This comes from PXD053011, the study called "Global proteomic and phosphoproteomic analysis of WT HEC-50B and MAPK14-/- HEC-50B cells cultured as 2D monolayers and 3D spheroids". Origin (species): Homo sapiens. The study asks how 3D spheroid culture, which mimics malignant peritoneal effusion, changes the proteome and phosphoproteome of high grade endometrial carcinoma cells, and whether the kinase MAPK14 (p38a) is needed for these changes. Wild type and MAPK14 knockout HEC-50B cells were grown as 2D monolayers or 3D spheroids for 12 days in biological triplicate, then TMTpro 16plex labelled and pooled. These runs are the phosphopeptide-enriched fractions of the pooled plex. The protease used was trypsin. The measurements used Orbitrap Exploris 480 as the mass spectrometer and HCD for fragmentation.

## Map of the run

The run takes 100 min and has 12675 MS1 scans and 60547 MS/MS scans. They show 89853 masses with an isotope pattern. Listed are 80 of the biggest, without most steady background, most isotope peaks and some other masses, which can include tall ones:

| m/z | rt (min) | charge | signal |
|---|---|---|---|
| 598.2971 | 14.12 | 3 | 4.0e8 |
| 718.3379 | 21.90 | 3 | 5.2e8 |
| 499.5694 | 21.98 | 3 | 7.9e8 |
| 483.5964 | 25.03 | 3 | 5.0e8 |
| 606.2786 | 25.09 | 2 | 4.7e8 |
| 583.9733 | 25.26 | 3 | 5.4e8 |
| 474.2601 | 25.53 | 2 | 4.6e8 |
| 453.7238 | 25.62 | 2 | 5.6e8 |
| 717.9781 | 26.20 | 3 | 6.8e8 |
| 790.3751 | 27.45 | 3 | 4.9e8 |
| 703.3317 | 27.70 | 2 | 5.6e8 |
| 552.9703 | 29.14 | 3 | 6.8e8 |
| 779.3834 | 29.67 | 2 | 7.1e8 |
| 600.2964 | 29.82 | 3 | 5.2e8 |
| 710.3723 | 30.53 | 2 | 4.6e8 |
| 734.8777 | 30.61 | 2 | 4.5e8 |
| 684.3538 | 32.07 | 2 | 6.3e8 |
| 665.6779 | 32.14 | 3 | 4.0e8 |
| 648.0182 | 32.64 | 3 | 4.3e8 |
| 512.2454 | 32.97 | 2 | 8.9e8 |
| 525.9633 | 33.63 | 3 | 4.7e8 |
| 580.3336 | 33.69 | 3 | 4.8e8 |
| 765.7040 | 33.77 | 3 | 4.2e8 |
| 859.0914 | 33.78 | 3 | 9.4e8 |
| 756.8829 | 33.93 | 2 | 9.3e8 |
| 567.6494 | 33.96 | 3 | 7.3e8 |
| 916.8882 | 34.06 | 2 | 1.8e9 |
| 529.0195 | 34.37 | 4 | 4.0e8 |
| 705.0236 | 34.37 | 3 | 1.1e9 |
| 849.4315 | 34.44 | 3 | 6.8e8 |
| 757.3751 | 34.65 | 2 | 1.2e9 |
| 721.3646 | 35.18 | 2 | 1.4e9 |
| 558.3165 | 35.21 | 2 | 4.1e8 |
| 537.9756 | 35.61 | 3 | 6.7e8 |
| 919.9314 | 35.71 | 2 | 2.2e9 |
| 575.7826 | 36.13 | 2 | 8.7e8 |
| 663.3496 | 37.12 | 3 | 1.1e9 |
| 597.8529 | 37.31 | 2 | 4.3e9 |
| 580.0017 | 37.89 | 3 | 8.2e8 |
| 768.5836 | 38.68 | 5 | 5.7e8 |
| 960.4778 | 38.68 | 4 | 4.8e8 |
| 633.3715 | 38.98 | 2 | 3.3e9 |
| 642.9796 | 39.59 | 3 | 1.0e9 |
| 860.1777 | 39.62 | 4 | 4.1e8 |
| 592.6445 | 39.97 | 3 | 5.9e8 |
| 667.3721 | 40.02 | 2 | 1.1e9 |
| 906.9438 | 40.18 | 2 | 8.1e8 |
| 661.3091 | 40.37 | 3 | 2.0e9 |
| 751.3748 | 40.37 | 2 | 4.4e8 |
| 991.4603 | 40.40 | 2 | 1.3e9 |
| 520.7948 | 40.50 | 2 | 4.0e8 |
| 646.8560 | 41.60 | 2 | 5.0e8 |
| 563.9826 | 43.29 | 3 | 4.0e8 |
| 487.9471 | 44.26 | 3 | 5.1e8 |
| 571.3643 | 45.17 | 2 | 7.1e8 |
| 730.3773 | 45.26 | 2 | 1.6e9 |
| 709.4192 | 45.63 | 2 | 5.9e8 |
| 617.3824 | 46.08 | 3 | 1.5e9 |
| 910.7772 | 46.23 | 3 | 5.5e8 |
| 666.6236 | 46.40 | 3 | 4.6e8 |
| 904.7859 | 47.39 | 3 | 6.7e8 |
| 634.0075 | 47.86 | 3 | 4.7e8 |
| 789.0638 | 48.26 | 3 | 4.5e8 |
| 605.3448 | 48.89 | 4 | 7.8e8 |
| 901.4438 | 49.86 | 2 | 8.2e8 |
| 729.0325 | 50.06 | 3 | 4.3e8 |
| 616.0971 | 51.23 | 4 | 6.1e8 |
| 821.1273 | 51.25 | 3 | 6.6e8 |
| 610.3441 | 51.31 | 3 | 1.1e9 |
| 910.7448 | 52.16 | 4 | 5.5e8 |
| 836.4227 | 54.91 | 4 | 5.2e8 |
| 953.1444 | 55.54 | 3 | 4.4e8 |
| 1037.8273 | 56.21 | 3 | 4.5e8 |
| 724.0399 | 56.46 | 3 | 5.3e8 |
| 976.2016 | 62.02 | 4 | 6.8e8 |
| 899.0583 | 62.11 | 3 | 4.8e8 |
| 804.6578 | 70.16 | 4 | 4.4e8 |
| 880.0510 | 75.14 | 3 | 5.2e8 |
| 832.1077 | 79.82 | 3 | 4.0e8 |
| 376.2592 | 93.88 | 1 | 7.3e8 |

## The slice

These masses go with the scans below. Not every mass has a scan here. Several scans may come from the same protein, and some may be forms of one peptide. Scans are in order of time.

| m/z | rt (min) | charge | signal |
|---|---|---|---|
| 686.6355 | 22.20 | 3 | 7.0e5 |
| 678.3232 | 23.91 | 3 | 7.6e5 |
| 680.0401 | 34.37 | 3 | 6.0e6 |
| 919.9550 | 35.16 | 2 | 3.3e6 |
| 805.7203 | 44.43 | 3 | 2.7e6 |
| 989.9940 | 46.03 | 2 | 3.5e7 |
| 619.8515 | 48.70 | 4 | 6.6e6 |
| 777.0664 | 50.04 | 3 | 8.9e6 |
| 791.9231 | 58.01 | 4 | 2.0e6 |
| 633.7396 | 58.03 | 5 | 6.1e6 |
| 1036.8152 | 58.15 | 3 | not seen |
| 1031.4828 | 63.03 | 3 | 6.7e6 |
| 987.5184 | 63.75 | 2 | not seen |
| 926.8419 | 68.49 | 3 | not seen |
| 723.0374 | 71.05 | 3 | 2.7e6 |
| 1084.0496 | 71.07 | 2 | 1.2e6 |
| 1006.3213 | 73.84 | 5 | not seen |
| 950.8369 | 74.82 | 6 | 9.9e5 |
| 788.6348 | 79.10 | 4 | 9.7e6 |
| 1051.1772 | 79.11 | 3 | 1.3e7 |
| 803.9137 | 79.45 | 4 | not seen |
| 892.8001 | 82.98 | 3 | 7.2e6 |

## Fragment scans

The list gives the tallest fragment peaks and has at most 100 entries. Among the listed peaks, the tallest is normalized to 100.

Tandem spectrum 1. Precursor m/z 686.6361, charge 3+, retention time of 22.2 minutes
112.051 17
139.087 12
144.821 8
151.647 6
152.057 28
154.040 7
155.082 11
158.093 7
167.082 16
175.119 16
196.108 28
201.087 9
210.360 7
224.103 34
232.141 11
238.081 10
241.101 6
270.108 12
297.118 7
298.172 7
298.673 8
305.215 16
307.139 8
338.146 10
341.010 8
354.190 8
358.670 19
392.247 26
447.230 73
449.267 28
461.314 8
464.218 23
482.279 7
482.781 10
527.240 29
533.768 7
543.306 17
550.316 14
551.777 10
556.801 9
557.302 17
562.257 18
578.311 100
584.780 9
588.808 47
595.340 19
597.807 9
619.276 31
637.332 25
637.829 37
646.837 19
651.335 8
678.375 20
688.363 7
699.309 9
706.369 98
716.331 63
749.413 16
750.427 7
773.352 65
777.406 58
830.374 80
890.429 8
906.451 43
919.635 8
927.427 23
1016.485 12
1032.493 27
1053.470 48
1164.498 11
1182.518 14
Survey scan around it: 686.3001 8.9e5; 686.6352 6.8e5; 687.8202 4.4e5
Peak assignments: y1 +R at 175.119 | y2 +G at 232.141 | y4 +SQ at 447.230 | y5 +D at 562.257 | y6 +G at 619.276 | y7 +P at 716.331 | y7++ at 358.670 | y8 +G at 773.352 | y9 +G at 830.374 | y10 +P at 927.427 | y10++ at 464.218 | b1 +[TMTpro]-S at 392.247 | b2 +G at 449.267 | b3 +E at 578.311 | b4 +Q at 706.369 | b5 +A at 777.406 | b6 +E at 906.451 | y1-NH3 at 158.093 | y7-NH3 at 699.309 | y12-H3PO4 at 1053.470 | y12-H3PO4++ at 527.240 | y13-H3PO4 at 1182.518 | b4-H2O at 688.363 | b8-H3PO4 at 1032.493 | a3 at 550.316 | a4 at 678.375 | a5 at 749.413 | internal-PG at 155.082 | internal-AE at 201.087 | internal-PGD at 270.108 | intact tag at 305.215
Candidates, best first: {"[TMTpro]-SGEQAEGS[Phospho]PGGPGDSQGR with an M+1 precursor": 0.99}

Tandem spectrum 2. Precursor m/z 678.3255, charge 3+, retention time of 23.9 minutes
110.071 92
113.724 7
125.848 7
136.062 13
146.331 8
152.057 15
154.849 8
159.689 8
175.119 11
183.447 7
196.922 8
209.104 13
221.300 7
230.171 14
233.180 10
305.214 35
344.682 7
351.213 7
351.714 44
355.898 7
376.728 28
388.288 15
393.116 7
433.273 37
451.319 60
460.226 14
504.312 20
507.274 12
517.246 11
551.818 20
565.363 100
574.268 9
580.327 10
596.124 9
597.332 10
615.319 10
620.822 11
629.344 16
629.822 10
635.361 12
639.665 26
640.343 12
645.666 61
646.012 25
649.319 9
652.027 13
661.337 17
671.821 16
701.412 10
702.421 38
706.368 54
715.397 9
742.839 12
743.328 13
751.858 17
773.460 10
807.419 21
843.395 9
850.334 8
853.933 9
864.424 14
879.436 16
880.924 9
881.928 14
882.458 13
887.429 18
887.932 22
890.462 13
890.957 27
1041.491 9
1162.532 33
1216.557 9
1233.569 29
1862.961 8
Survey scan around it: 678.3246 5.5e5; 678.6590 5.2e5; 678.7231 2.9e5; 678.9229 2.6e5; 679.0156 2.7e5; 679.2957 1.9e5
Peak assignments: y1 +K[TMTpro] at 451.319 | y2 +N at 565.363 | y3 +H at 702.421 | y3++ at 351.714 | y4 +A at 773.460 | b1 +[TMTpro]-Q at 433.273 | b2 +A at 504.312 | b4 +SD at 706.368 | b5 +T at 807.419 | y9-H3PO4++ at 615.319 | y12-H3PO4++ at 751.858 | b9-H3PO4 at 1162.532 | b10-H3PO4 at 1233.569 | b12-H3PO4++ at 742.839 | prec-H3PO4+++ at 645.666 | internal-AH at 209.104 | Imm-H at 110.071 | intact tag at 305.214
Candidates, best first: {"[TMTpro]-QASDTGS[Phospho]NDAHNK[TMTpro]": 0.98}

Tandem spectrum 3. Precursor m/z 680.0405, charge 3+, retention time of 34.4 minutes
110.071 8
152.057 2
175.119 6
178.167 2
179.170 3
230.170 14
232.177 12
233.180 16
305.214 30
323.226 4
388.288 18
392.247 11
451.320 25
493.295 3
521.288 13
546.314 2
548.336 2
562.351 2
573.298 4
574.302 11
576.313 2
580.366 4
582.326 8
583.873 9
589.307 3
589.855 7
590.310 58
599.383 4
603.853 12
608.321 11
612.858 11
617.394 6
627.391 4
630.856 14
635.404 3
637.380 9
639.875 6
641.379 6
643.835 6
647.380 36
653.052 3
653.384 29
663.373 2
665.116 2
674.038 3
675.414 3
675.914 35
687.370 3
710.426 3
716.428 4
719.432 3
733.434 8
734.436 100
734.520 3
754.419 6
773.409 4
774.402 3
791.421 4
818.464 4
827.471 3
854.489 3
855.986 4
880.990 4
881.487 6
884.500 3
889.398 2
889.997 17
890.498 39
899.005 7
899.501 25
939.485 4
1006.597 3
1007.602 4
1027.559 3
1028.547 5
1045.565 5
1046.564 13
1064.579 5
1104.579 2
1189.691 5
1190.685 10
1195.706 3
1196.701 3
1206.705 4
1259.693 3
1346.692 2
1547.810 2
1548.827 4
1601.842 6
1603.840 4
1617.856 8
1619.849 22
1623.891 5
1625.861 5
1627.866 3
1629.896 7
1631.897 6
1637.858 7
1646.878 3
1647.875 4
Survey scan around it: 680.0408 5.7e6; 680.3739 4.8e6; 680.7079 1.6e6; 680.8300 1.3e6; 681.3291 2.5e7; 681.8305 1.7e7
Peak assignments: y1 +K[TMTpro] at 451.320 | y2 +E at 580.366 | y3 +G at 637.380 | y4 +P at 734.436 | y5++ +K[TMTpro] at 583.873 | y6++ +S at 627.391 | y7++ +P at 675.914 | y9 +ES[Phospho] at 1646.878 | b1 +[TMTpro]-S at 392.247 | b2 +E at 521.288 | y2-H2O at 562.351 | y4-H2O at 716.428 | y8-H3PO4++ at 710.426 | b3-H3PO4 at 590.310 | b4-H3PO4 at 687.370 | b5-H3PO4 at 774.402 | b6-H3PO4 at 1206.705 | b6-H3PO4++ at 603.853 | b6-H2O++ at 643.835 | a2 at 493.295 | prec-H3PO4+++ at 647.380 | prec-H2O+++ at 674.038 | internal-PSK[TMTpro]-H2O at 599.383 | internal-PSK[TMTpro] at 617.394 | intact tag at 305.214 | y9 13C at 1647.875
Candidates, best first: {"[TMTpro]-SES[Phospho]PSK[TMTpro]PGEK[TMTpro]": 0.98}

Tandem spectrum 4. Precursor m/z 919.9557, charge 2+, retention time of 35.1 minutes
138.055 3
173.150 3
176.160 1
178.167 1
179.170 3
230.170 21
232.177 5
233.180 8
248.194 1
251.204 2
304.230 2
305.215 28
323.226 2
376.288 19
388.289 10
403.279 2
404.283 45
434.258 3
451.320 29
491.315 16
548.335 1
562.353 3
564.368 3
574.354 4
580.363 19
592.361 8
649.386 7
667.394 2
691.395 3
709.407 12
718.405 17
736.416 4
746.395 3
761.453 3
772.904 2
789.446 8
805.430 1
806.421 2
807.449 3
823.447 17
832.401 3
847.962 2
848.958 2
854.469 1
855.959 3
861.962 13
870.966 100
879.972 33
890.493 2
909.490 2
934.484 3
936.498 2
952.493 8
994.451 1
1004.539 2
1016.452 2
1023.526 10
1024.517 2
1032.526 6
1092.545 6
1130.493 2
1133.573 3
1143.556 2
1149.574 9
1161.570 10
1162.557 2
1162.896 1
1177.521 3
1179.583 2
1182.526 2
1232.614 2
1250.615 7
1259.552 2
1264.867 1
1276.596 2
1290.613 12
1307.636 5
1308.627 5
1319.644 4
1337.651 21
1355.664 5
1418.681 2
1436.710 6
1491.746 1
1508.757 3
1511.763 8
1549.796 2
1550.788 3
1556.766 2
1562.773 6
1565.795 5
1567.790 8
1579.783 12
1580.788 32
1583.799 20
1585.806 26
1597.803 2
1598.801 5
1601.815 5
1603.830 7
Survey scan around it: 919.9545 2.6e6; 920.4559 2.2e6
Peak assignments: y1 +K[TMTpro] at 451.320 | y2 +E at 580.363 | y3 +E at 709.407 | y4 +N at 823.447 | y5 +E at 952.493 | y6 +A at 1023.526 | b1 +[TMTpro]-V at 404.283 | b2 +S at 491.315 | b3 +T at 592.361 | b4 +G at 649.386 | b7 +S[Phospho]AE at 1016.452 | b8 +N at 1130.493 | b9 +E at 1259.552 | y2-H2O at 562.353 | y3-H2O at 691.395 | y4-H2O at 805.430 | y4-NH3 at 806.421 | y5-H2O at 934.484 | y7-H3PO4 at 1092.545 | y8-H3PO4 at 1149.574 | y9-H3PO4 at 1250.615 | y10-H3PO4 at 1337.651 | b3-H2O at 574.354 | b5-H3PO4 at 718.405 | b6-H3PO4 at 789.446 | b8-H3PO4 at 1032.526 | b9-H3PO4 at 1161.570 | b10-H3PO4 at 1290.613 | a1 at 376.288 | a3 at 564.368 | prec-H3PO4++ at 870.966 | intact tag at 305.215
Candidates, best first: {"[TMTpro]-VSTGS[Phospho]AENEEK[TMTpro]": 0.99}

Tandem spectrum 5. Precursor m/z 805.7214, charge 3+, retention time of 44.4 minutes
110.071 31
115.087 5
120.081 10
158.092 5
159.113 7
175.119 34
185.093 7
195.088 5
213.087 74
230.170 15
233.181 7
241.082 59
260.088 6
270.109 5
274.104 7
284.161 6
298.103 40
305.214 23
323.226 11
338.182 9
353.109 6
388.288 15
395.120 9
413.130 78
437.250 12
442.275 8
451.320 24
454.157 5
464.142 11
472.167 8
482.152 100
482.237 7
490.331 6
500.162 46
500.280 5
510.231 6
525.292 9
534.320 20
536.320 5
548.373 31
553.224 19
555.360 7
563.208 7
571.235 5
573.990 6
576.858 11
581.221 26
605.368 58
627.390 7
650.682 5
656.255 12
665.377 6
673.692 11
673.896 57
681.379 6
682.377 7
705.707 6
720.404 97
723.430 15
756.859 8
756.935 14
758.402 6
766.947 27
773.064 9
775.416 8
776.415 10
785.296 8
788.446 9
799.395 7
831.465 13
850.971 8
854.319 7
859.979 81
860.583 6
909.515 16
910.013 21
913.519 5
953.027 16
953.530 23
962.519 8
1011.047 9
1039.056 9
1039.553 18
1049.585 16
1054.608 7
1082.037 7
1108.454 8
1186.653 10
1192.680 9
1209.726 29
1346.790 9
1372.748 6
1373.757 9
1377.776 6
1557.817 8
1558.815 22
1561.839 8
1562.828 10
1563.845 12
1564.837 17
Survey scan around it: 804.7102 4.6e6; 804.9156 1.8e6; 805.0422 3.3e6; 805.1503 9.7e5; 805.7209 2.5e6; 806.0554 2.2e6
Peak assignments: y1 +R at 175.119 | y2 +Y at 338.182 | y3 +V at 437.250 | y4 +V at 536.320 | y6 +PS at 720.404 | y7++ +K[TMTpro] at 576.858 | y8 +G at 1209.726 | y8++ at 605.368 | y9 +H at 1346.790 | y9++ at 673.896 | y10++ +V at 723.430 | y11++ +S at 766.947 | y12++ +E at 831.465 | y13++ +G at 859.979 | y14++ +V at 909.515 | y15++ +S at 953.027 | y17++ +GD at 1039.056 | y1-NH3 at 158.092 | y9-NH3++ at 665.377 | y13-H2O++ at 850.971 | b2-H3PO4 at 241.082 | b3-H3PO4 at 298.103 | b4-H3PO4 at 413.130 | b5-H3PO4 at 500.162 | b7-H3PO4 at 656.255 | b8-H3PO4 at 785.296 | b11-H3PO4 at 1108.454 | b13-H3PO4++ at 799.395 | prec-H3PO4+++ at 773.064 | internal-PS at 185.093 | internal-HG at 195.088 | internal-GDS at 260.088 | internal-GES at 274.104 | internal-PSV at 284.161 | internal-GK[TMTpro] at 490.331 | internal-HGK[TMTpro] at 627.390 | Imm-H at 110.071 | intact tag at 305.214 | y14++ 13C at 910.013 | y15++ 13C at 953.530 | y17++ 13C at 1039.553
Candidates, best first: {"[Acetyl]-S[Phospho]EGDSVGESVHGK[TMTpro]PSVVYR": 0.99}

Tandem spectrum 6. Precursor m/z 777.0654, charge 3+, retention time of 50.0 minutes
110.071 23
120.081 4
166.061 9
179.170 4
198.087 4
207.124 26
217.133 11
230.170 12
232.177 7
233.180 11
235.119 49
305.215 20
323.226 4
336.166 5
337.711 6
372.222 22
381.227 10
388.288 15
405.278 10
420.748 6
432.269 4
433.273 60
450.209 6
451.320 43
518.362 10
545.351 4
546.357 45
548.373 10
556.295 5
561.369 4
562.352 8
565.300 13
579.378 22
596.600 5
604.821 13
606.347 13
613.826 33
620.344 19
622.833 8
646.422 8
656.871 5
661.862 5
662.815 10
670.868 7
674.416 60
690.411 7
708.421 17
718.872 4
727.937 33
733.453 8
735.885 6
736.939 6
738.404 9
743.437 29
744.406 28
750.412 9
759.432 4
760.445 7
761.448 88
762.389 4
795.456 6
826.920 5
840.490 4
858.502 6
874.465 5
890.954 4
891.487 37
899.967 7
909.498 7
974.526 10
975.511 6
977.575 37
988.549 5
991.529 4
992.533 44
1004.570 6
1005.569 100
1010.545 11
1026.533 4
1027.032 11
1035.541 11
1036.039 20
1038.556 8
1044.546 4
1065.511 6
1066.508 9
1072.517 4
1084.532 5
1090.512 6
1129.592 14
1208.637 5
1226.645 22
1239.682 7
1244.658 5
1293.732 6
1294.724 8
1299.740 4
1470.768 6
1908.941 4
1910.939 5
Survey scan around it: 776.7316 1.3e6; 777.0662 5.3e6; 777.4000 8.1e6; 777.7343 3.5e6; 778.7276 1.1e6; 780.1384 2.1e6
Peak assignments: y1 +K[TMTpro] at 451.320 | y2 +Q at 579.378 | y3 +E at 708.421 | y4 +S at 795.456 | y5 +N at 909.498 | y6 +T[Phospho] at 1090.512 | y8++ +PH at 662.815 | b1 +[TMTpro]-Q at 433.273 | b2 +I at 546.357 | b3 +Q at 674.416 | b4 +S at 761.448 | b5 +P at 858.502 | b6 +F at 1005.569 | b8 +PH at 1239.682 | b8++ at 620.344 | y2-H2O at 561.369 | y2-NH3 at 562.352 | y3-H2O at 690.411 | y5-H2O at 891.487 | y6-H3PO4 at 992.533 | y7-H3PO4 at 1129.592 | y7-H3PO4++ at 565.300 | y8-H3PO4 at 1226.645 | y8-H3PO4++ at 613.826 | y10-H3PO4 at 1470.768 | y10-H3PO4++ at 735.885 | y13-H3PO4++ at 899.967 | b4-H2O at 743.437 | b5-H2O at 840.490 | b6-NH3 at 988.549 | b9-H3PO4++ at 661.862 | b12-H3PO4++ at 826.920 | b13-H3PO4++ at 890.954 | a1 at 405.278 | a2 at 518.362 | a3 at 646.422 | a4 at 733.453 | a6 at 977.575 | prec-H3PO4+++ at 744.406 | internal-PH-CO at 207.124 | internal-PH at 235.119 | Imm-H at 110.071 | Imm-F at 120.081 | intact tag at 305.215
Candidates, best first: {"[TMTpro]-QIQSPFPHT[Phospho]NSEQK[TMTpro]": 0.80, "[TMTpro]-QIQSPFPHTNS[Phospho]EQK[TMTpro]": 0.15}
These differ only in where the modification sits.

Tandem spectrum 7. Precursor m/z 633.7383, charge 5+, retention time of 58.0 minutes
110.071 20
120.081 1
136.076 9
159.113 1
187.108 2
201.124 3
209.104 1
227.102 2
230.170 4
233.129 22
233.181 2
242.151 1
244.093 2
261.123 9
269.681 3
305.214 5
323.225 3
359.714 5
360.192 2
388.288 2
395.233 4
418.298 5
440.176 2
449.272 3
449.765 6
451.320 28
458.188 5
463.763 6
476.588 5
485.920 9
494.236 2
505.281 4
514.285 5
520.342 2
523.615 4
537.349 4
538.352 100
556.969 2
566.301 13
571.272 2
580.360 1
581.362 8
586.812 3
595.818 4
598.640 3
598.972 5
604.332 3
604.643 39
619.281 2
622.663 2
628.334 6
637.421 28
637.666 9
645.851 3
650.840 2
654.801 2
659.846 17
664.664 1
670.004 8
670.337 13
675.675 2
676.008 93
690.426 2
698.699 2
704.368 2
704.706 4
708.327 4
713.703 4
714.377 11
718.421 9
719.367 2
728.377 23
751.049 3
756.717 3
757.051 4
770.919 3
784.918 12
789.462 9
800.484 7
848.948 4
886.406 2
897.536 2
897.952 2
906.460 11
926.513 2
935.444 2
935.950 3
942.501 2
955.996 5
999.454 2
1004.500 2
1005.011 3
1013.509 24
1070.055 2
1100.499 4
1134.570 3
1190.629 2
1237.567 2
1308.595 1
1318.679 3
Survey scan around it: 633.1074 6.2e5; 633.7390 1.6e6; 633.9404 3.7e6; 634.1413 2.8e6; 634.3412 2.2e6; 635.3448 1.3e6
Peak assignments: y1 +K[TMTpro] at 451.320 | y2 +S at 538.352 | y2++ at 269.681 | y3 +V at 637.421 | y4 +Y at 800.484 | y5 +P at 897.536 | y5++ at 449.272 | b1 +[TMTpro]-L at 418.298 | b2 +Y at 581.362 | b3 +H at 718.421 | b3++ at 359.714 | b4 +A at 789.462 | b4++ at 395.233 | b5 +H at 926.513 | b5++ at 463.763 | b6++ +T at 514.285 | b7 +Y at 1190.629 | b7++ at 595.818 | b8 +Q at 1318.679 | b8++ at 659.846 | b9++ +H at 728.377 | b9+++ at 485.920 | b10++ +L at 784.918 | b10+++ at 523.615 | b11++ +Q at 848.948 | b11+++ at 566.301 | b12++ +D at 906.460 | b12+++ at 604.643 | b13++ +V at 955.996 | b13+++ at 637.666 | b14++ +D at 1013.509 | b14+++ at 676.008 | b15++ +I at 1070.055 | b15+++ at 713.703 | b16++ +E at 1134.570 | b16+++ at 756.717 | y2-H2O at 520.342 | b6-H2O++ at 505.281 | b7-H2O++ at 586.812 | b8-H2O++ at 650.840 | b9-H2O++ at 719.367 | b12-NH3++ at 897.952 | b14-H2O++ at 1004.500 | a3 at 690.426 | internal-VS-CO at 159.113 | internal-VS at 187.108 | internal-HA at 209.104 | internal-EP at 227.102 | internal-PY-CO at 233.129 | internal-LQ at 242.151 | internal-QD at 244.093 | internal-PY at 261.123 | internal-PYV at 360.192 | internal-QDVD at 458.188 | internal-HLQD at 494.236 | Imm-H at 110.071 | Imm-Y at 136.076 | intact tag at 305.214 | b16+++ 13C at 757.051
Candidates, best first: {"[TMTpro]-LYHAHTYQHLQDVDIEPYVSK[TMTpro]": 0.99}

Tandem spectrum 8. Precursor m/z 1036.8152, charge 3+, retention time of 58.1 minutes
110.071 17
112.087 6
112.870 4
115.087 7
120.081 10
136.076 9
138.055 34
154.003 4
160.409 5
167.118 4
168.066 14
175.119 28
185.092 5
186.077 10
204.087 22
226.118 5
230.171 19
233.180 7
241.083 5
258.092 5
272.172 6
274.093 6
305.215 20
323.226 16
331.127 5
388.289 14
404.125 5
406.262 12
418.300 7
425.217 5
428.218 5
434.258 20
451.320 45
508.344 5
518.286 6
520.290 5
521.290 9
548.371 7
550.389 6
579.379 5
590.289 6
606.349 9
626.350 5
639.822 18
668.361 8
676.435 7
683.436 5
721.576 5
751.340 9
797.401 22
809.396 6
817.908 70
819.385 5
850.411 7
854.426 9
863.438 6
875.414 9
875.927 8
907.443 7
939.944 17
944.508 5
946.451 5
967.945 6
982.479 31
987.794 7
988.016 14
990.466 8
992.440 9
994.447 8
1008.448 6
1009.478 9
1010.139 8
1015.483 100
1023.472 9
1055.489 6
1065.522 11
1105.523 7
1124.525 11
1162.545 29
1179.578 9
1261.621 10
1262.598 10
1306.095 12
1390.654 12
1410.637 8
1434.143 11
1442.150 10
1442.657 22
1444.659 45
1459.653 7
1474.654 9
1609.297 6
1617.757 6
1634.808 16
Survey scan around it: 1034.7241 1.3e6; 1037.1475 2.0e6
Peak assignments: y1 +R at 175.119 | y5 at 606.349 | y7++ +NE at 425.217 | y10 +GIC[Carbamidomethyl] at 1179.578 | y10++ at 590.289 | y11++ +V at 639.822 | y14 +NIE at 1634.808 | y14++ at 817.908 | y15++ +D at 875.414 | y16++ +E at 939.944 | y17++ +T at 990.466 | b1 +[TMTpro]-E at 434.258 | b2 +S at 521.290 | b3 +F at 668.361 | b4 +E at 797.401 | b5 +G at 854.426 | b6 +Q at 982.479 | y4-NH3 at 518.286 | y8-NH3 at 992.440 | y9-NH3 at 1105.523 | y10-NH3 at 1162.545 | y11-NH3 at 1261.621 | y12-NH3 at 1390.654 | y14-NH3++ at 809.396 | b7-CH4SO at 1065.522 | b10-CH4SO at 1410.637 | a1 at 406.262 | prec-CH4SO+++ at 1015.483 | internal-C[Carbamidomethyl]NE at 404.125 | Imm-R-NH3 at 112.087 | Imm-F at 120.081 | intact tag at 305.215
Candidates, best first: {"[TMTpro]-ESFEGQM[Oxidation]TEDNIEVGIC[Carbamidomethyl]NEAGFRR": 0.99}

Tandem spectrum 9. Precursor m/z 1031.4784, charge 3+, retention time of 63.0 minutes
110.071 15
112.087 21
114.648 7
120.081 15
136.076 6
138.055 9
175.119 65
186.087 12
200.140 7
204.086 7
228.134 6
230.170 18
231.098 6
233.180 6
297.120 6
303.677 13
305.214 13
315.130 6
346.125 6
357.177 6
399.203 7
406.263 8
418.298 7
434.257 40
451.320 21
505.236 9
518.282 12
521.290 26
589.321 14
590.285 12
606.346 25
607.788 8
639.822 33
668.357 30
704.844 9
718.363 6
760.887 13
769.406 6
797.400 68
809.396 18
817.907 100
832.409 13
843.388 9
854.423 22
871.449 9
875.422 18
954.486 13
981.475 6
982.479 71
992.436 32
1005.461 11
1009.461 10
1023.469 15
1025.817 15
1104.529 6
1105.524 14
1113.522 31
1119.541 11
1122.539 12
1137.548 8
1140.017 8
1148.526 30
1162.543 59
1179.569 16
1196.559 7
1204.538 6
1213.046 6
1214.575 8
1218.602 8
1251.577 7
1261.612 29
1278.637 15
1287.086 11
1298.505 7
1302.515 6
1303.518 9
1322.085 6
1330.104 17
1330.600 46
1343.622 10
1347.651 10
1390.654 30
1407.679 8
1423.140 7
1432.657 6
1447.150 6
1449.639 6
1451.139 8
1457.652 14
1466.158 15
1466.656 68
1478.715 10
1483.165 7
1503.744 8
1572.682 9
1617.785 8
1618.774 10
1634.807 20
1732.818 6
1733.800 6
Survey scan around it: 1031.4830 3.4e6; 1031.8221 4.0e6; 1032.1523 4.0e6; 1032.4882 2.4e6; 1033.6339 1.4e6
Against scan 8, the neutral mass is about 16.01 Da lighter. The peaks in common include scan 8's y1, y5, y10, y10++, y11++, y14, y14++ and y15++.
Peak assignments: y1 +R at 175.119 | y5 at 606.346 | y5++ at 303.677 | y8 +C[Carbamidomethyl]NE at 1009.461 | y8++ at 505.236 | y9 +I at 1122.539 | y10 +G at 1179.569 | y10++ at 590.285 | y11 +V at 1278.637 | y11++ at 639.822 | y12 +E at 1407.679 | y13++ +I at 760.887 | y14 +N at 1634.807 | y14++ at 817.907 | y15++ +D at 875.422 | y20++ at 1148.526 | y21++ +E at 1213.046 | y23++ +SF at 1330.104 | b1 +[TMTpro]-E at 434.257 | b2 +S at 521.290 | b3 +F at 668.357 | b4 +E at 797.400 | b5 +G at 854.423 | b6 +Q at 982.479 | b7 +M at 1113.522 | b8 +T at 1214.575 | b9 +E at 1343.622 | b11 +DN at 1572.682 | y4-NH3 at 518.282 | y5-NH3 at 589.321 | y6-NH3 at 718.363 | y7-NH3 at 832.409 | y8-NH3 at 992.436 | y9-H2O at 1104.529 | y9-NH3 at 1105.524 | y10-NH3 at 1162.543 | y11-NH3 at 1261.612 | y12-NH3 at 1390.654 | y13-NH3 at 1503.744 | y14-NH3 at 1617.785 | y14-NH3++ at 809.396 | y15-NH3 at 1732.818 | y20-NH3++ at 1140.017 | y21-NH3++ at 1204.538 | b8-H2O at 1196.559 | a1 at 406.263 | a4 at 769.406 | a6 at 954.486 | prec-NH3+++ at 1025.817 | internal-GQ at 186.087 | internal-NI-CO at 200.140 | internal-NI at 228.134 | internal-TE at 231.098 | internal-EGQ-H2O at 297.120 | internal-EGQ at 315.130 | internal-TED at 346.125 | internal-NIE at 357.177 | Imm-R-NH3 at 112.087 | Imm-F at 120.081 | intact tag at 305.214 | y23++ 13C at 1330.600 | y14-NH3 13C at 1618.774
Candidates, best first: {"[TMTpro]-ESFEGQMTEDNIEVGIC[Carbamidomethyl]NEAGFRR": 0.90}

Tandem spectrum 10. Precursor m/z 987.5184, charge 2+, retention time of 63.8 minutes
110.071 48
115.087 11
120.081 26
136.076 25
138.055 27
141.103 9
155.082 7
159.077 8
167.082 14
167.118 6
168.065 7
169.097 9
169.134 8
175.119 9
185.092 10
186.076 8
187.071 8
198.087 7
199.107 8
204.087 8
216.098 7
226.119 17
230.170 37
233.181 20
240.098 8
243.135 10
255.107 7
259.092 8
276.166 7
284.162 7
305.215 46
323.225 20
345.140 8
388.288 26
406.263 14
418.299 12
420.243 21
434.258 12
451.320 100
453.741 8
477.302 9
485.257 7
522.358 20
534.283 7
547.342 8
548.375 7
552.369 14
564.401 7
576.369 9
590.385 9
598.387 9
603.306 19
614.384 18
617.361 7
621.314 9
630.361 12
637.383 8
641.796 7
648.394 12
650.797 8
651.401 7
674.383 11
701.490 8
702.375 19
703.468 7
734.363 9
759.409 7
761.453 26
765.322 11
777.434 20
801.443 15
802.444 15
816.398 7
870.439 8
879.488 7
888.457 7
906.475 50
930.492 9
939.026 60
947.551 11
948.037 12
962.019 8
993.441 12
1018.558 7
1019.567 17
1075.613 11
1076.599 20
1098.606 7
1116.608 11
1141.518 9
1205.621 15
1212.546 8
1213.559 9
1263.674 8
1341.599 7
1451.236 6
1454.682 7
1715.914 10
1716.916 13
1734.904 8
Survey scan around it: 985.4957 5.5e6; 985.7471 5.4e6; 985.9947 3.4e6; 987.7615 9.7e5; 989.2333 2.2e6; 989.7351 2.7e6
Peak assignments: y1 +K[TMTpro] at 451.320 | y2 +Y at 614.384 | y3 +F at 761.453 | y5 +SV at 947.551 | y7 +GA at 1075.613 | y9++ +VV at 637.383 | b1 +[TMTpro]-D at 420.243 | b3 +GG at 534.283 | b4-H3PO4 at 603.306 | b5-H3PO4 at 702.375 | b6-H3PO4 at 801.443 | internal-GAS-H2O at 198.087 | internal-GAS at 216.098 | Imm-F at 120.081 | Imm-Y at 136.076 | intact tag at 305.215 | b6-H3PO4 13C at 802.444
Candidates, best first: {"[TMTpro]-DGGS[Phospho]VVGASVFYK[TMTpro]": 0.99}

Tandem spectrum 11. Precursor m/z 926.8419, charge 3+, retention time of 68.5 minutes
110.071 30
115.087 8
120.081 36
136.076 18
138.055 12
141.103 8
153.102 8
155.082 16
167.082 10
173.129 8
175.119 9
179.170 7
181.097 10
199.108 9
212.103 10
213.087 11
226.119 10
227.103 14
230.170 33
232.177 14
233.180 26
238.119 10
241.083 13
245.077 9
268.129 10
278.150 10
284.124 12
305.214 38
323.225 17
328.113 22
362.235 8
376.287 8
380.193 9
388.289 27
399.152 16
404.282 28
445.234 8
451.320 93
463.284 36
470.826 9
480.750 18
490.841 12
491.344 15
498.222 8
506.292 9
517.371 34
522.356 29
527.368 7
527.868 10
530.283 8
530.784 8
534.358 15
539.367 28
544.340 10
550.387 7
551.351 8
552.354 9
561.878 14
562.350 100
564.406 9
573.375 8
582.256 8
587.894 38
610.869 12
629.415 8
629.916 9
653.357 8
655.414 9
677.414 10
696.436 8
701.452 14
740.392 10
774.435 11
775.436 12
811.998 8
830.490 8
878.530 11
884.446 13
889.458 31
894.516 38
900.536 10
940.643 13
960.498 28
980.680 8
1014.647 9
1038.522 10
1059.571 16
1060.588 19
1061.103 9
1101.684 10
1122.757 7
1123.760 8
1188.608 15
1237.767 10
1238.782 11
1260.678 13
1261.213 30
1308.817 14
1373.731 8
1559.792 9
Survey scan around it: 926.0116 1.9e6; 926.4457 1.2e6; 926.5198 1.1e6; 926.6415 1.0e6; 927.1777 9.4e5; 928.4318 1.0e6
Peak assignments: y1 +K[TMTpro] at 451.320 | y3 +GK[TMTpro] at 940.643 | y3++ at 470.826 | y4++ +L at 527.368 | y5++ +S[Phospho] at 610.869 | b1 +[TMTpro]-G at 362.235 | b2 +T at 463.284 | b3 +V at 562.350 | b5 +PD at 774.435 | b6 +D at 889.458 | b7 +A at 960.498 | b8 +V at 1059.571 | b9 +E at 1188.608 | y5-H3PO4 at 1122.757 | y5-H3PO4++ at 561.878 | y6-H3PO4 at 1237.767 | y7-H3PO4 at 1308.817 | b3-H2O at 544.340 | a3 at 534.358 | internal-PDD at 328.113 | internal-PDDA at 399.152 | internal-PDDAV at 498.222 | intact tag at 305.214 | y4++ 13C at 527.868 | y5-H3PO4 13C at 1123.760
Candidates, best first: {"[TMTpro]-GTVPDDAVEALADS[Phospho]LGK[TMTpro]K[TMTpro]": 0.99}

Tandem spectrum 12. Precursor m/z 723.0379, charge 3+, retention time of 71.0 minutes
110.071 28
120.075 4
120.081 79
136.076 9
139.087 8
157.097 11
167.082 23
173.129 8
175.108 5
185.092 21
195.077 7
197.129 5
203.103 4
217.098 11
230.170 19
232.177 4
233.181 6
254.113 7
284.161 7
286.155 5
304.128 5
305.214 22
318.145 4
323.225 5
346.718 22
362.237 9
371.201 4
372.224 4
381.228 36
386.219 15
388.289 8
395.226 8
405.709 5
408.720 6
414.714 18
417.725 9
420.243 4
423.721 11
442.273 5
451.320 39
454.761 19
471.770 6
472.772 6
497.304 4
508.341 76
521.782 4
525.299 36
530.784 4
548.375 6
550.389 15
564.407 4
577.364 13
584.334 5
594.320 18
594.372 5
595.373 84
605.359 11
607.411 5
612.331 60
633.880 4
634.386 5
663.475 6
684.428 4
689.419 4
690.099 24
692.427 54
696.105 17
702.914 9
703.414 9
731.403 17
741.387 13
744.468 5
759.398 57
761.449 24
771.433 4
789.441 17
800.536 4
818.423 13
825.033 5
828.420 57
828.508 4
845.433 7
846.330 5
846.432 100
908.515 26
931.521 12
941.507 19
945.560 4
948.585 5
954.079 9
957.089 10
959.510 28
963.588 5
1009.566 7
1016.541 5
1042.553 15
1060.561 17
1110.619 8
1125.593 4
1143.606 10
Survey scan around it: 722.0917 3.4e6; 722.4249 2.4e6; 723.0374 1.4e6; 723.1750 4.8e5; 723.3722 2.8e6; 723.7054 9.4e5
Peak assignments: y1 +K[TMTpro] at 451.320 | y2 +G at 508.341 | y3 +S at 595.373 | y4 +P at 692.427 | y4++ at 346.718 | b1 +[TMTpro]-G at 362.237 | b2 +Y at 525.299 | b3 +S at 612.331 | b4 +F at 759.398 | b5 +S at 846.432 | b6 +L at 959.510 | b7 +T at 1060.561 | y3-H2O at 577.364 | y5-H3PO4 at 761.449 | y5-H3PO4++ at 381.228 | y6-H3PO4 at 908.515 | y6-H3PO4++ at 454.761 | y7-H3PO4 at 1009.566 | y8-H3PO4 at 1110.619 | b3-H2O at 594.320 | b4-H2O at 741.387 | b5-H2O at 828.420 | b6-H2O at 941.507 | b7-H2O at 1042.553 | b8-H2O at 1143.606 | a2 at 497.304 | a3 at 584.334 | a4 at 731.403 | a6 at 931.521 | internal-PS-CO at 157.097 | internal-PS-H2O at 167.082 | internal-TT-CO at 175.108 | internal-PS at 185.092 | internal-TT at 203.103 | Imm-F at 120.081 | Imm-Y at 136.076 | intact tag at 305.214
Candidates, best first: {"[TMTpro]-GYSFSLTTFS[Phospho]PSGK[TMTpro]": 0.99}

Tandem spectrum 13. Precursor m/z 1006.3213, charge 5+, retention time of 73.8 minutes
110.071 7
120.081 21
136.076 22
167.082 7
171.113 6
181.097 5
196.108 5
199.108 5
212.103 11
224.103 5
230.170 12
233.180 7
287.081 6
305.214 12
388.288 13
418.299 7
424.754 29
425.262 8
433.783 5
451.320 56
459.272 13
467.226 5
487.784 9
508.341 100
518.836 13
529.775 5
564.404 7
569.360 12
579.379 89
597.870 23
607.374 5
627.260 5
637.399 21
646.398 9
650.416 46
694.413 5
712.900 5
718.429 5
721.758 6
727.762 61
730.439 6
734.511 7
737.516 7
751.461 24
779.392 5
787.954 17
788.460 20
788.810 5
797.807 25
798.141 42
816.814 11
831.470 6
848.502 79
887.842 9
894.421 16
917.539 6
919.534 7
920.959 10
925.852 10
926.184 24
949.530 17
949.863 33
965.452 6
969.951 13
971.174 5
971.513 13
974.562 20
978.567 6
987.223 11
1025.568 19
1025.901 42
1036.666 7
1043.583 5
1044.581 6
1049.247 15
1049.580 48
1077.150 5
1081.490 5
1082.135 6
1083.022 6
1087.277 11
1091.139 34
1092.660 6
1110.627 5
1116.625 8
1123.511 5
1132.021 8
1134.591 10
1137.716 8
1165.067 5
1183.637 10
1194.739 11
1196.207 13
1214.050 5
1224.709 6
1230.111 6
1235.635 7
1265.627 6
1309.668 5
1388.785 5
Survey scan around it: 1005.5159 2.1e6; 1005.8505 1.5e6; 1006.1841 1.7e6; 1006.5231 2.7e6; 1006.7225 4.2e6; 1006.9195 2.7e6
Peak assignments: y1 +K[TMTpro] at 451.320 | y2 +G at 508.341 | y3 +A at 579.379 | y4 +A at 650.416 | y5 +T at 751.461 | b1 +[TMTpro]-K[TMTpro] at 737.516 | b2++ +E at 433.783 | b4 +GI at 1036.666 | b4++ at 518.836 | b5 +T at 1137.716 | b5++ at 569.360 | b6 +G at 1194.739 | b6++ at 597.870 | b7++ +P at 646.398 | b9++ +PA at 730.439 | b10++ +D at 787.954 | b11++ +S at 831.470 | b13++ +SK[TMTpro] at 1091.139 | b13+++ at 727.762 | b15++ +PI at 1196.207 | b15+++ at 797.807 | b16++ +G at 1224.709 | b16+++ at 816.814 | b19+++ +PDD at 925.852 | b20+++ +A at 949.530 | b21+++ +I at 987.223 | b22+++ +D at 1025.568 | b23+++ +A at 1049.247 | y7-H3PO4 at 917.539 | y7-H3PO4++ at 459.272 | y8-H3PO4 at 974.562 | y8-H3PO4++ at 487.784 | y9-H3PO4 at 1134.591 | y10-H3PO4 at 1235.635 | b13-H2O++ at 1082.135 | internal-GI at 171.113 | internal-PT-H2O at 181.097 | internal-PT at 199.108 | internal-SSK[TMTpro] at 607.374 | internal-PDDAID at 627.260 | Imm-F at 120.081 | intact tag at 305.214 | b10++ 13C at 788.460 | b15+++ 13C at 798.141 | b19+++ 13C at 926.184 | b20+++ 13C at 949.863 | b22+++ 13C at 1025.901 | b23+++ 13C at 1049.580
Candidates, best first: {"[TMTpro]-K[TMTpro]EGITGPPADSSK[TMTpro]PIGPDDAIDALSSDFTC[Carbamidomethyl]GS[Phospho]PTAAGK[TMTpro]": 0.99}

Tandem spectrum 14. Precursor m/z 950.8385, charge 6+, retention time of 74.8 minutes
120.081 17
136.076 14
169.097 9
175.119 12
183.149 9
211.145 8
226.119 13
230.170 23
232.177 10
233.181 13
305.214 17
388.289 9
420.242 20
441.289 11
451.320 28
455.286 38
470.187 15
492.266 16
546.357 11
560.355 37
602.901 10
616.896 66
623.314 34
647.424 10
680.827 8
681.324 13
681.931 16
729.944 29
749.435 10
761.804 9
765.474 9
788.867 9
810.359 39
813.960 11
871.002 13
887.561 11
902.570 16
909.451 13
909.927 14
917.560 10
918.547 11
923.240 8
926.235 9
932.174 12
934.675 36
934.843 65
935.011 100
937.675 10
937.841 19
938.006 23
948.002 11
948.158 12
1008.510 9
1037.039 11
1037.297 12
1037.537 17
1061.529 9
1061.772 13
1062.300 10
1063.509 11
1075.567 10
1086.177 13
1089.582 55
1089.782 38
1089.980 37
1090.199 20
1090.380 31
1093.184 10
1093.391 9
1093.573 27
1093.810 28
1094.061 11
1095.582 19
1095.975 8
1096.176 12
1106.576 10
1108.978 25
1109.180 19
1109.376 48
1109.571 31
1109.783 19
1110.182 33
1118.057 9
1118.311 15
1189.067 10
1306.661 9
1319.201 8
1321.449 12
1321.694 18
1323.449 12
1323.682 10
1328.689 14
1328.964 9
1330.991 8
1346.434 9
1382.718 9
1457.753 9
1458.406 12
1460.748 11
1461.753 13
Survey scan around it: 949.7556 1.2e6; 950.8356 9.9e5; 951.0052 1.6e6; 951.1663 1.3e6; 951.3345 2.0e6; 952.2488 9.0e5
Peak assignments: y1 +K[TMTpro] at 451.320 | y5++ at 492.266 | y7++ +FD at 623.314 | y8++ +D at 680.827 | y10++ +SE at 788.867 | y12++ +EL at 909.927 | b1 +[TMTpro]-D at 420.242 | b3++ +GK[TMTpro] at 455.286 | b5++ +PL at 560.355 | b6++ +L at 616.896 | b8++ +PE at 729.944 | prec-NH3^6 at 948.002 | Imm-F at 120.081 | intact tag at 305.214 | y8++ 13C at 681.324
Candidates, best first: {"[TMTpro]-DGK[TMTpro]PLLPEPEEK[TMTpro]PK[TMTpro]PRSES[Phospho]ELIDELSEDFDRSEC[Carbamidomethyl]K[TMTpro]": 0.45, "[TMTpro]-DGK[TMTpro]PLLPEPEEK[TMTpro]PK[TMTpro]PRS[Phospho]ESELIDELSEDFDRSEC[Carbamidomethyl]K[TMTpro]": 0.40}
These differ only in where the modification sits.

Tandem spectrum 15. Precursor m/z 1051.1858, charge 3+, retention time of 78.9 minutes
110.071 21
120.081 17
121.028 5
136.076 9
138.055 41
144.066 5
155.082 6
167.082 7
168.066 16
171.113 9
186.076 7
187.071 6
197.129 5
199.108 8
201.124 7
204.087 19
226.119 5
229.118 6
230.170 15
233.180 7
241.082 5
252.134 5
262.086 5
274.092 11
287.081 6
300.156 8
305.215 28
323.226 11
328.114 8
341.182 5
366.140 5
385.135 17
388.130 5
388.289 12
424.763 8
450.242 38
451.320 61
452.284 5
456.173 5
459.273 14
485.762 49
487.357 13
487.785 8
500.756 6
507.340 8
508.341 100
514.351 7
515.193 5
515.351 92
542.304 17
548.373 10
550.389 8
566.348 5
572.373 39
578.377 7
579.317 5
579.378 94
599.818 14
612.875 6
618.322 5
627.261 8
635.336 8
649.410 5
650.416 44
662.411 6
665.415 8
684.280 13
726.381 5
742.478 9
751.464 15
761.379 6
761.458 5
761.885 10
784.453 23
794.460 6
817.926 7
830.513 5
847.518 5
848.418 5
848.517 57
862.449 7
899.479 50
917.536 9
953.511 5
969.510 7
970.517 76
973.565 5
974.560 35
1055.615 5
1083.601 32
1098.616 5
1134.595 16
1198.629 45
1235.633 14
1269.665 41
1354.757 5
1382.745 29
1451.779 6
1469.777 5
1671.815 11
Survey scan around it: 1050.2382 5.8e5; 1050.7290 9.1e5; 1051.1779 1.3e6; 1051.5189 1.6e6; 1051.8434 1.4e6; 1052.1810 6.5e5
Against scan 13, the neutral mass is about 1876.03 Da lighter. Recurring here: that scan's y1, y2, y3, y4 and y5.
Peak assignments: y1 +K[TMTpro] at 451.320 | y2 +G at 508.341 | y3 +A at 579.378 | y4 +A at 650.416 | y5 +T at 751.464 | y6 +P at 848.517 | y6++ at 424.763 | b2 +[TMTpro]-PI at 515.351 | b3 +G at 572.373 | b5 +PD at 784.453 | b6 +D at 899.479 | b7 +A at 970.517 | b8 +I at 1083.601 | b9 +D at 1198.629 | b10 +A at 1269.665 | b11 +L at 1382.745 | b12 +S at 1469.777 | y6-H2O at 830.513 | y7-H3PO4 at 917.536 | y7-H3PO4++ at 459.273 | y8-H3PO4 at 974.560 | y8-H3PO4++ at 487.785 | y9-H3PO4 at 1134.595 | y10-H3PO4 at 1235.633 | y10-H3PO4++ at 618.322 | b12-H2O at 1451.779 | a2 at 487.357 | a11 at 1354.757 | internal-GP at 155.082 | internal-IG at 171.113 | internal-DA at 187.071 | internal-PT at 199.108 | internal-LS at 201.124 | internal-ID at 229.118 | internal-TC[Carbamidomethyl] at 262.086 | internal-DAI at 300.156 | internal-PDD at 328.114 | internal-PTAA at 341.182 | internal-GPDD at 385.135 | internal-PDDAID at 627.261 | Imm-F at 120.081 | intact tag at 305.215
Candidates, best first: {"[TMTpro]-PIGPDDAIDALSSDFTC[Carbamidomethyl]GS[Phospho]PTAAGK[TMTpro]": 0.90}

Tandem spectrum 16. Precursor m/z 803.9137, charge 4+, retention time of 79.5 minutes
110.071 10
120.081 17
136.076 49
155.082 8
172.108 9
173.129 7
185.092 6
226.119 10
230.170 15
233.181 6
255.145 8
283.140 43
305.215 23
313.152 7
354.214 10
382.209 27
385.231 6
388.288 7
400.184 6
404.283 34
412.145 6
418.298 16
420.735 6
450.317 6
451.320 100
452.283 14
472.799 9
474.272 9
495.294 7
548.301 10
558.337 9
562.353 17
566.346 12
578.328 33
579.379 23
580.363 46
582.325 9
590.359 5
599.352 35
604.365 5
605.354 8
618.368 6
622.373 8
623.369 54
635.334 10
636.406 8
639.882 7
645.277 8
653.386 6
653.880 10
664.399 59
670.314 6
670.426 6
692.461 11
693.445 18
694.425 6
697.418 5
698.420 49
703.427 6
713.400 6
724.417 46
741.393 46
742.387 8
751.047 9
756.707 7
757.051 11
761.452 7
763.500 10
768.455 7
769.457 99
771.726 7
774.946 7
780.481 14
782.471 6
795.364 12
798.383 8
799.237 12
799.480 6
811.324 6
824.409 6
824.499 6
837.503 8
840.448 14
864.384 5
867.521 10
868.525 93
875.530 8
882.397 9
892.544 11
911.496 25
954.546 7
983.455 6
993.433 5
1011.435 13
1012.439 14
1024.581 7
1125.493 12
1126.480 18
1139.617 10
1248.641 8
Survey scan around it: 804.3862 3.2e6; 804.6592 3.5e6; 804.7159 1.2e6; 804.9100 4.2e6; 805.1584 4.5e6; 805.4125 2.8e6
Peak assignments: y1 +K[TMTpro] at 451.320 | y2 +D at 566.346 | y3 +G at 623.369 | y4 +T at 724.417 | y5 +L at 837.503 | b1 +[TMTpro]-F at 452.283 | b2 +F at 599.352 | b3 +V at 698.420 | b4 +A at 769.457 | b5 +V at 868.525 | y3-H2O at 605.354 | a3 at 670.426 | internal-PGQ at 283.140 | internal-PQS at 313.152 | internal-VPGQ at 382.209 | internal-PQSS at 400.184 | internal-PGQVI at 495.294 | Imm-F at 120.081 | intact tag at 305.215
Candidates, best first: {"[TMTpro]-FFVAVPGQVIS[Phospho]PQSSSSGTDLTGDK[TMTpro]": 0.50, "[TMTpro]-FFVAVPGQVISPQS[Phospho]SSSGTDLTGDK[TMTpro]": 0.10, "[TMTpro]-FFVAVPGQVISPQSS[Phospho]SSGTDLTGDK[TMTpro]": 0.10, "[TMTpro]-FFVAVPGQVISPQSSS[Phospho]SGTDLTGDK[TMTpro]": 0.10}
These differ only in where the modification sits.

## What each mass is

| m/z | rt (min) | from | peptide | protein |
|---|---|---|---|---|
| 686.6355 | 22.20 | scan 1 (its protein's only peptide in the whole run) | [TMTpro]-SGEQAEGS[Phospho]PGGPGDSQGR with an M+1 precursor | CDKN1A (rests on one peptide) |
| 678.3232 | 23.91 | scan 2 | [TMTpro]-QASDTGS[Phospho]NDAHNK[TMTpro] | CAST |
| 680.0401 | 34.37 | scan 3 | [TMTpro]-SES[Phospho]PSK[TMTpro]PGEK[TMTpro] | a variant or close relative of CAST |
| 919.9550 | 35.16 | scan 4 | [TMTpro]-VSTGS[Phospho]AENEEK[TMTpro] | SPAG9 |
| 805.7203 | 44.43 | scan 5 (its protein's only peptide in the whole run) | [Acetyl]-S[Phospho]EGDSVGESVHGK[TMTpro]PSVVYR | RER1 (rests on one peptide) |
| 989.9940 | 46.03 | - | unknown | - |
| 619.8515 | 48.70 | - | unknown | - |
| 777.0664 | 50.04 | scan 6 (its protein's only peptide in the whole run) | [TMTpro]-QIQSPFPHT[Phospho]NSEQK[TMTpro] (site uncertain) | SHISA2 (rests on one peptide) |
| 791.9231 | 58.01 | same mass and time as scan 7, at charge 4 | [TMTpro]-LYHAHTYQHLQDVDIEPYVSK[TMTpro] | SPAG9 |
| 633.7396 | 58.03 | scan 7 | [TMTpro]-LYHAHTYQHLQDVDIEPYVSK[TMTpro] | SPAG9 |
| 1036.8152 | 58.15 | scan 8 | [TMTpro]-ESFEGQM[Oxidation]TEDNIEVGIC[Carbamidomethyl]NEAGFRR | PSMA2 |
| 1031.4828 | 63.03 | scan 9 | [TMTpro]-ESFEGQMTEDNIEVGIC[Carbamidomethyl]NEAGFRR | PSMA2 |
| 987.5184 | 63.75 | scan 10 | [TMTpro]-DGGS[Phospho]VVGASVFYK[TMTpro] | SPAG9 |
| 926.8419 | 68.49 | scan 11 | [TMTpro]-GTVPDDAVEALADS[Phospho]LGK[TMTpro]K[TMTpro] | CAST |
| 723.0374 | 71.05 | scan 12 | [TMTpro]-GYSFSLTTFS[Phospho]PSGK[TMTpro] | PSMA2 |
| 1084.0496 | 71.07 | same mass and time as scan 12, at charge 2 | [TMTpro]-GYSFSLTTFS[Phospho]PSGK[TMTpro] | PSMA2 |
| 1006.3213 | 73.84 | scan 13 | [TMTpro]-K[TMTpro]EGITGPPADSSK[TMTpro]PIGPDDAIDALSSDFTC[Carbamidomethyl]GS[Phospho]PTAAGK[TMTpro] | CAST |
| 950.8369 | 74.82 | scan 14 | [TMTpro]-DGK[TMTpro]PLLPEPEEK[TMTpro]PK[TMTpro]PRSES[Phospho]ELIDELSEDFDRSEC[Carbamidomethyl]K[TMTpro] (site uncertain) | CAST |
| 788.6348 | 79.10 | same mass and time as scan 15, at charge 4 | [TMTpro]-PIGPDDAIDALSSDFTC[Carbamidomethyl]GS[Phospho]PTAAGK[TMTpro] | CAST |
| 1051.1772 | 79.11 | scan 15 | [TMTpro]-PIGPDDAIDALSSDFTC[Carbamidomethyl]GS[Phospho]PTAAGK[TMTpro] | CAST |
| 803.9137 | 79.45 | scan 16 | [TMTpro]-FFVAVPGQVIS[Phospho]PQSSSSGTDLTGDK[TMTpro] (only a guess) | SPAG9, if the peptide is right |
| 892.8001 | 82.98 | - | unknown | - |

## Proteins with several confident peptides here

- Scans 2, 3, 11, 13, 14 and 15: 6 peptides of Calpastatin (CAST, P20810) or of its close relatives.
- Scans 4, 7 and 10: 3 peptides of C-Jun-amino-terminal kinase-interacting protein 4 (SPAG9, O60271). These scans cover residues 328-338, 702-714 and 1114-1134 of its 1321 residues. Scan 16 may belong here too.
- Scans 8, 9 and 12: 2 peptides of Proteasome subunit alpha type-2 (PSMA2, P25787). These scans cover residues 5-18 and 197-220 of its 234 residues.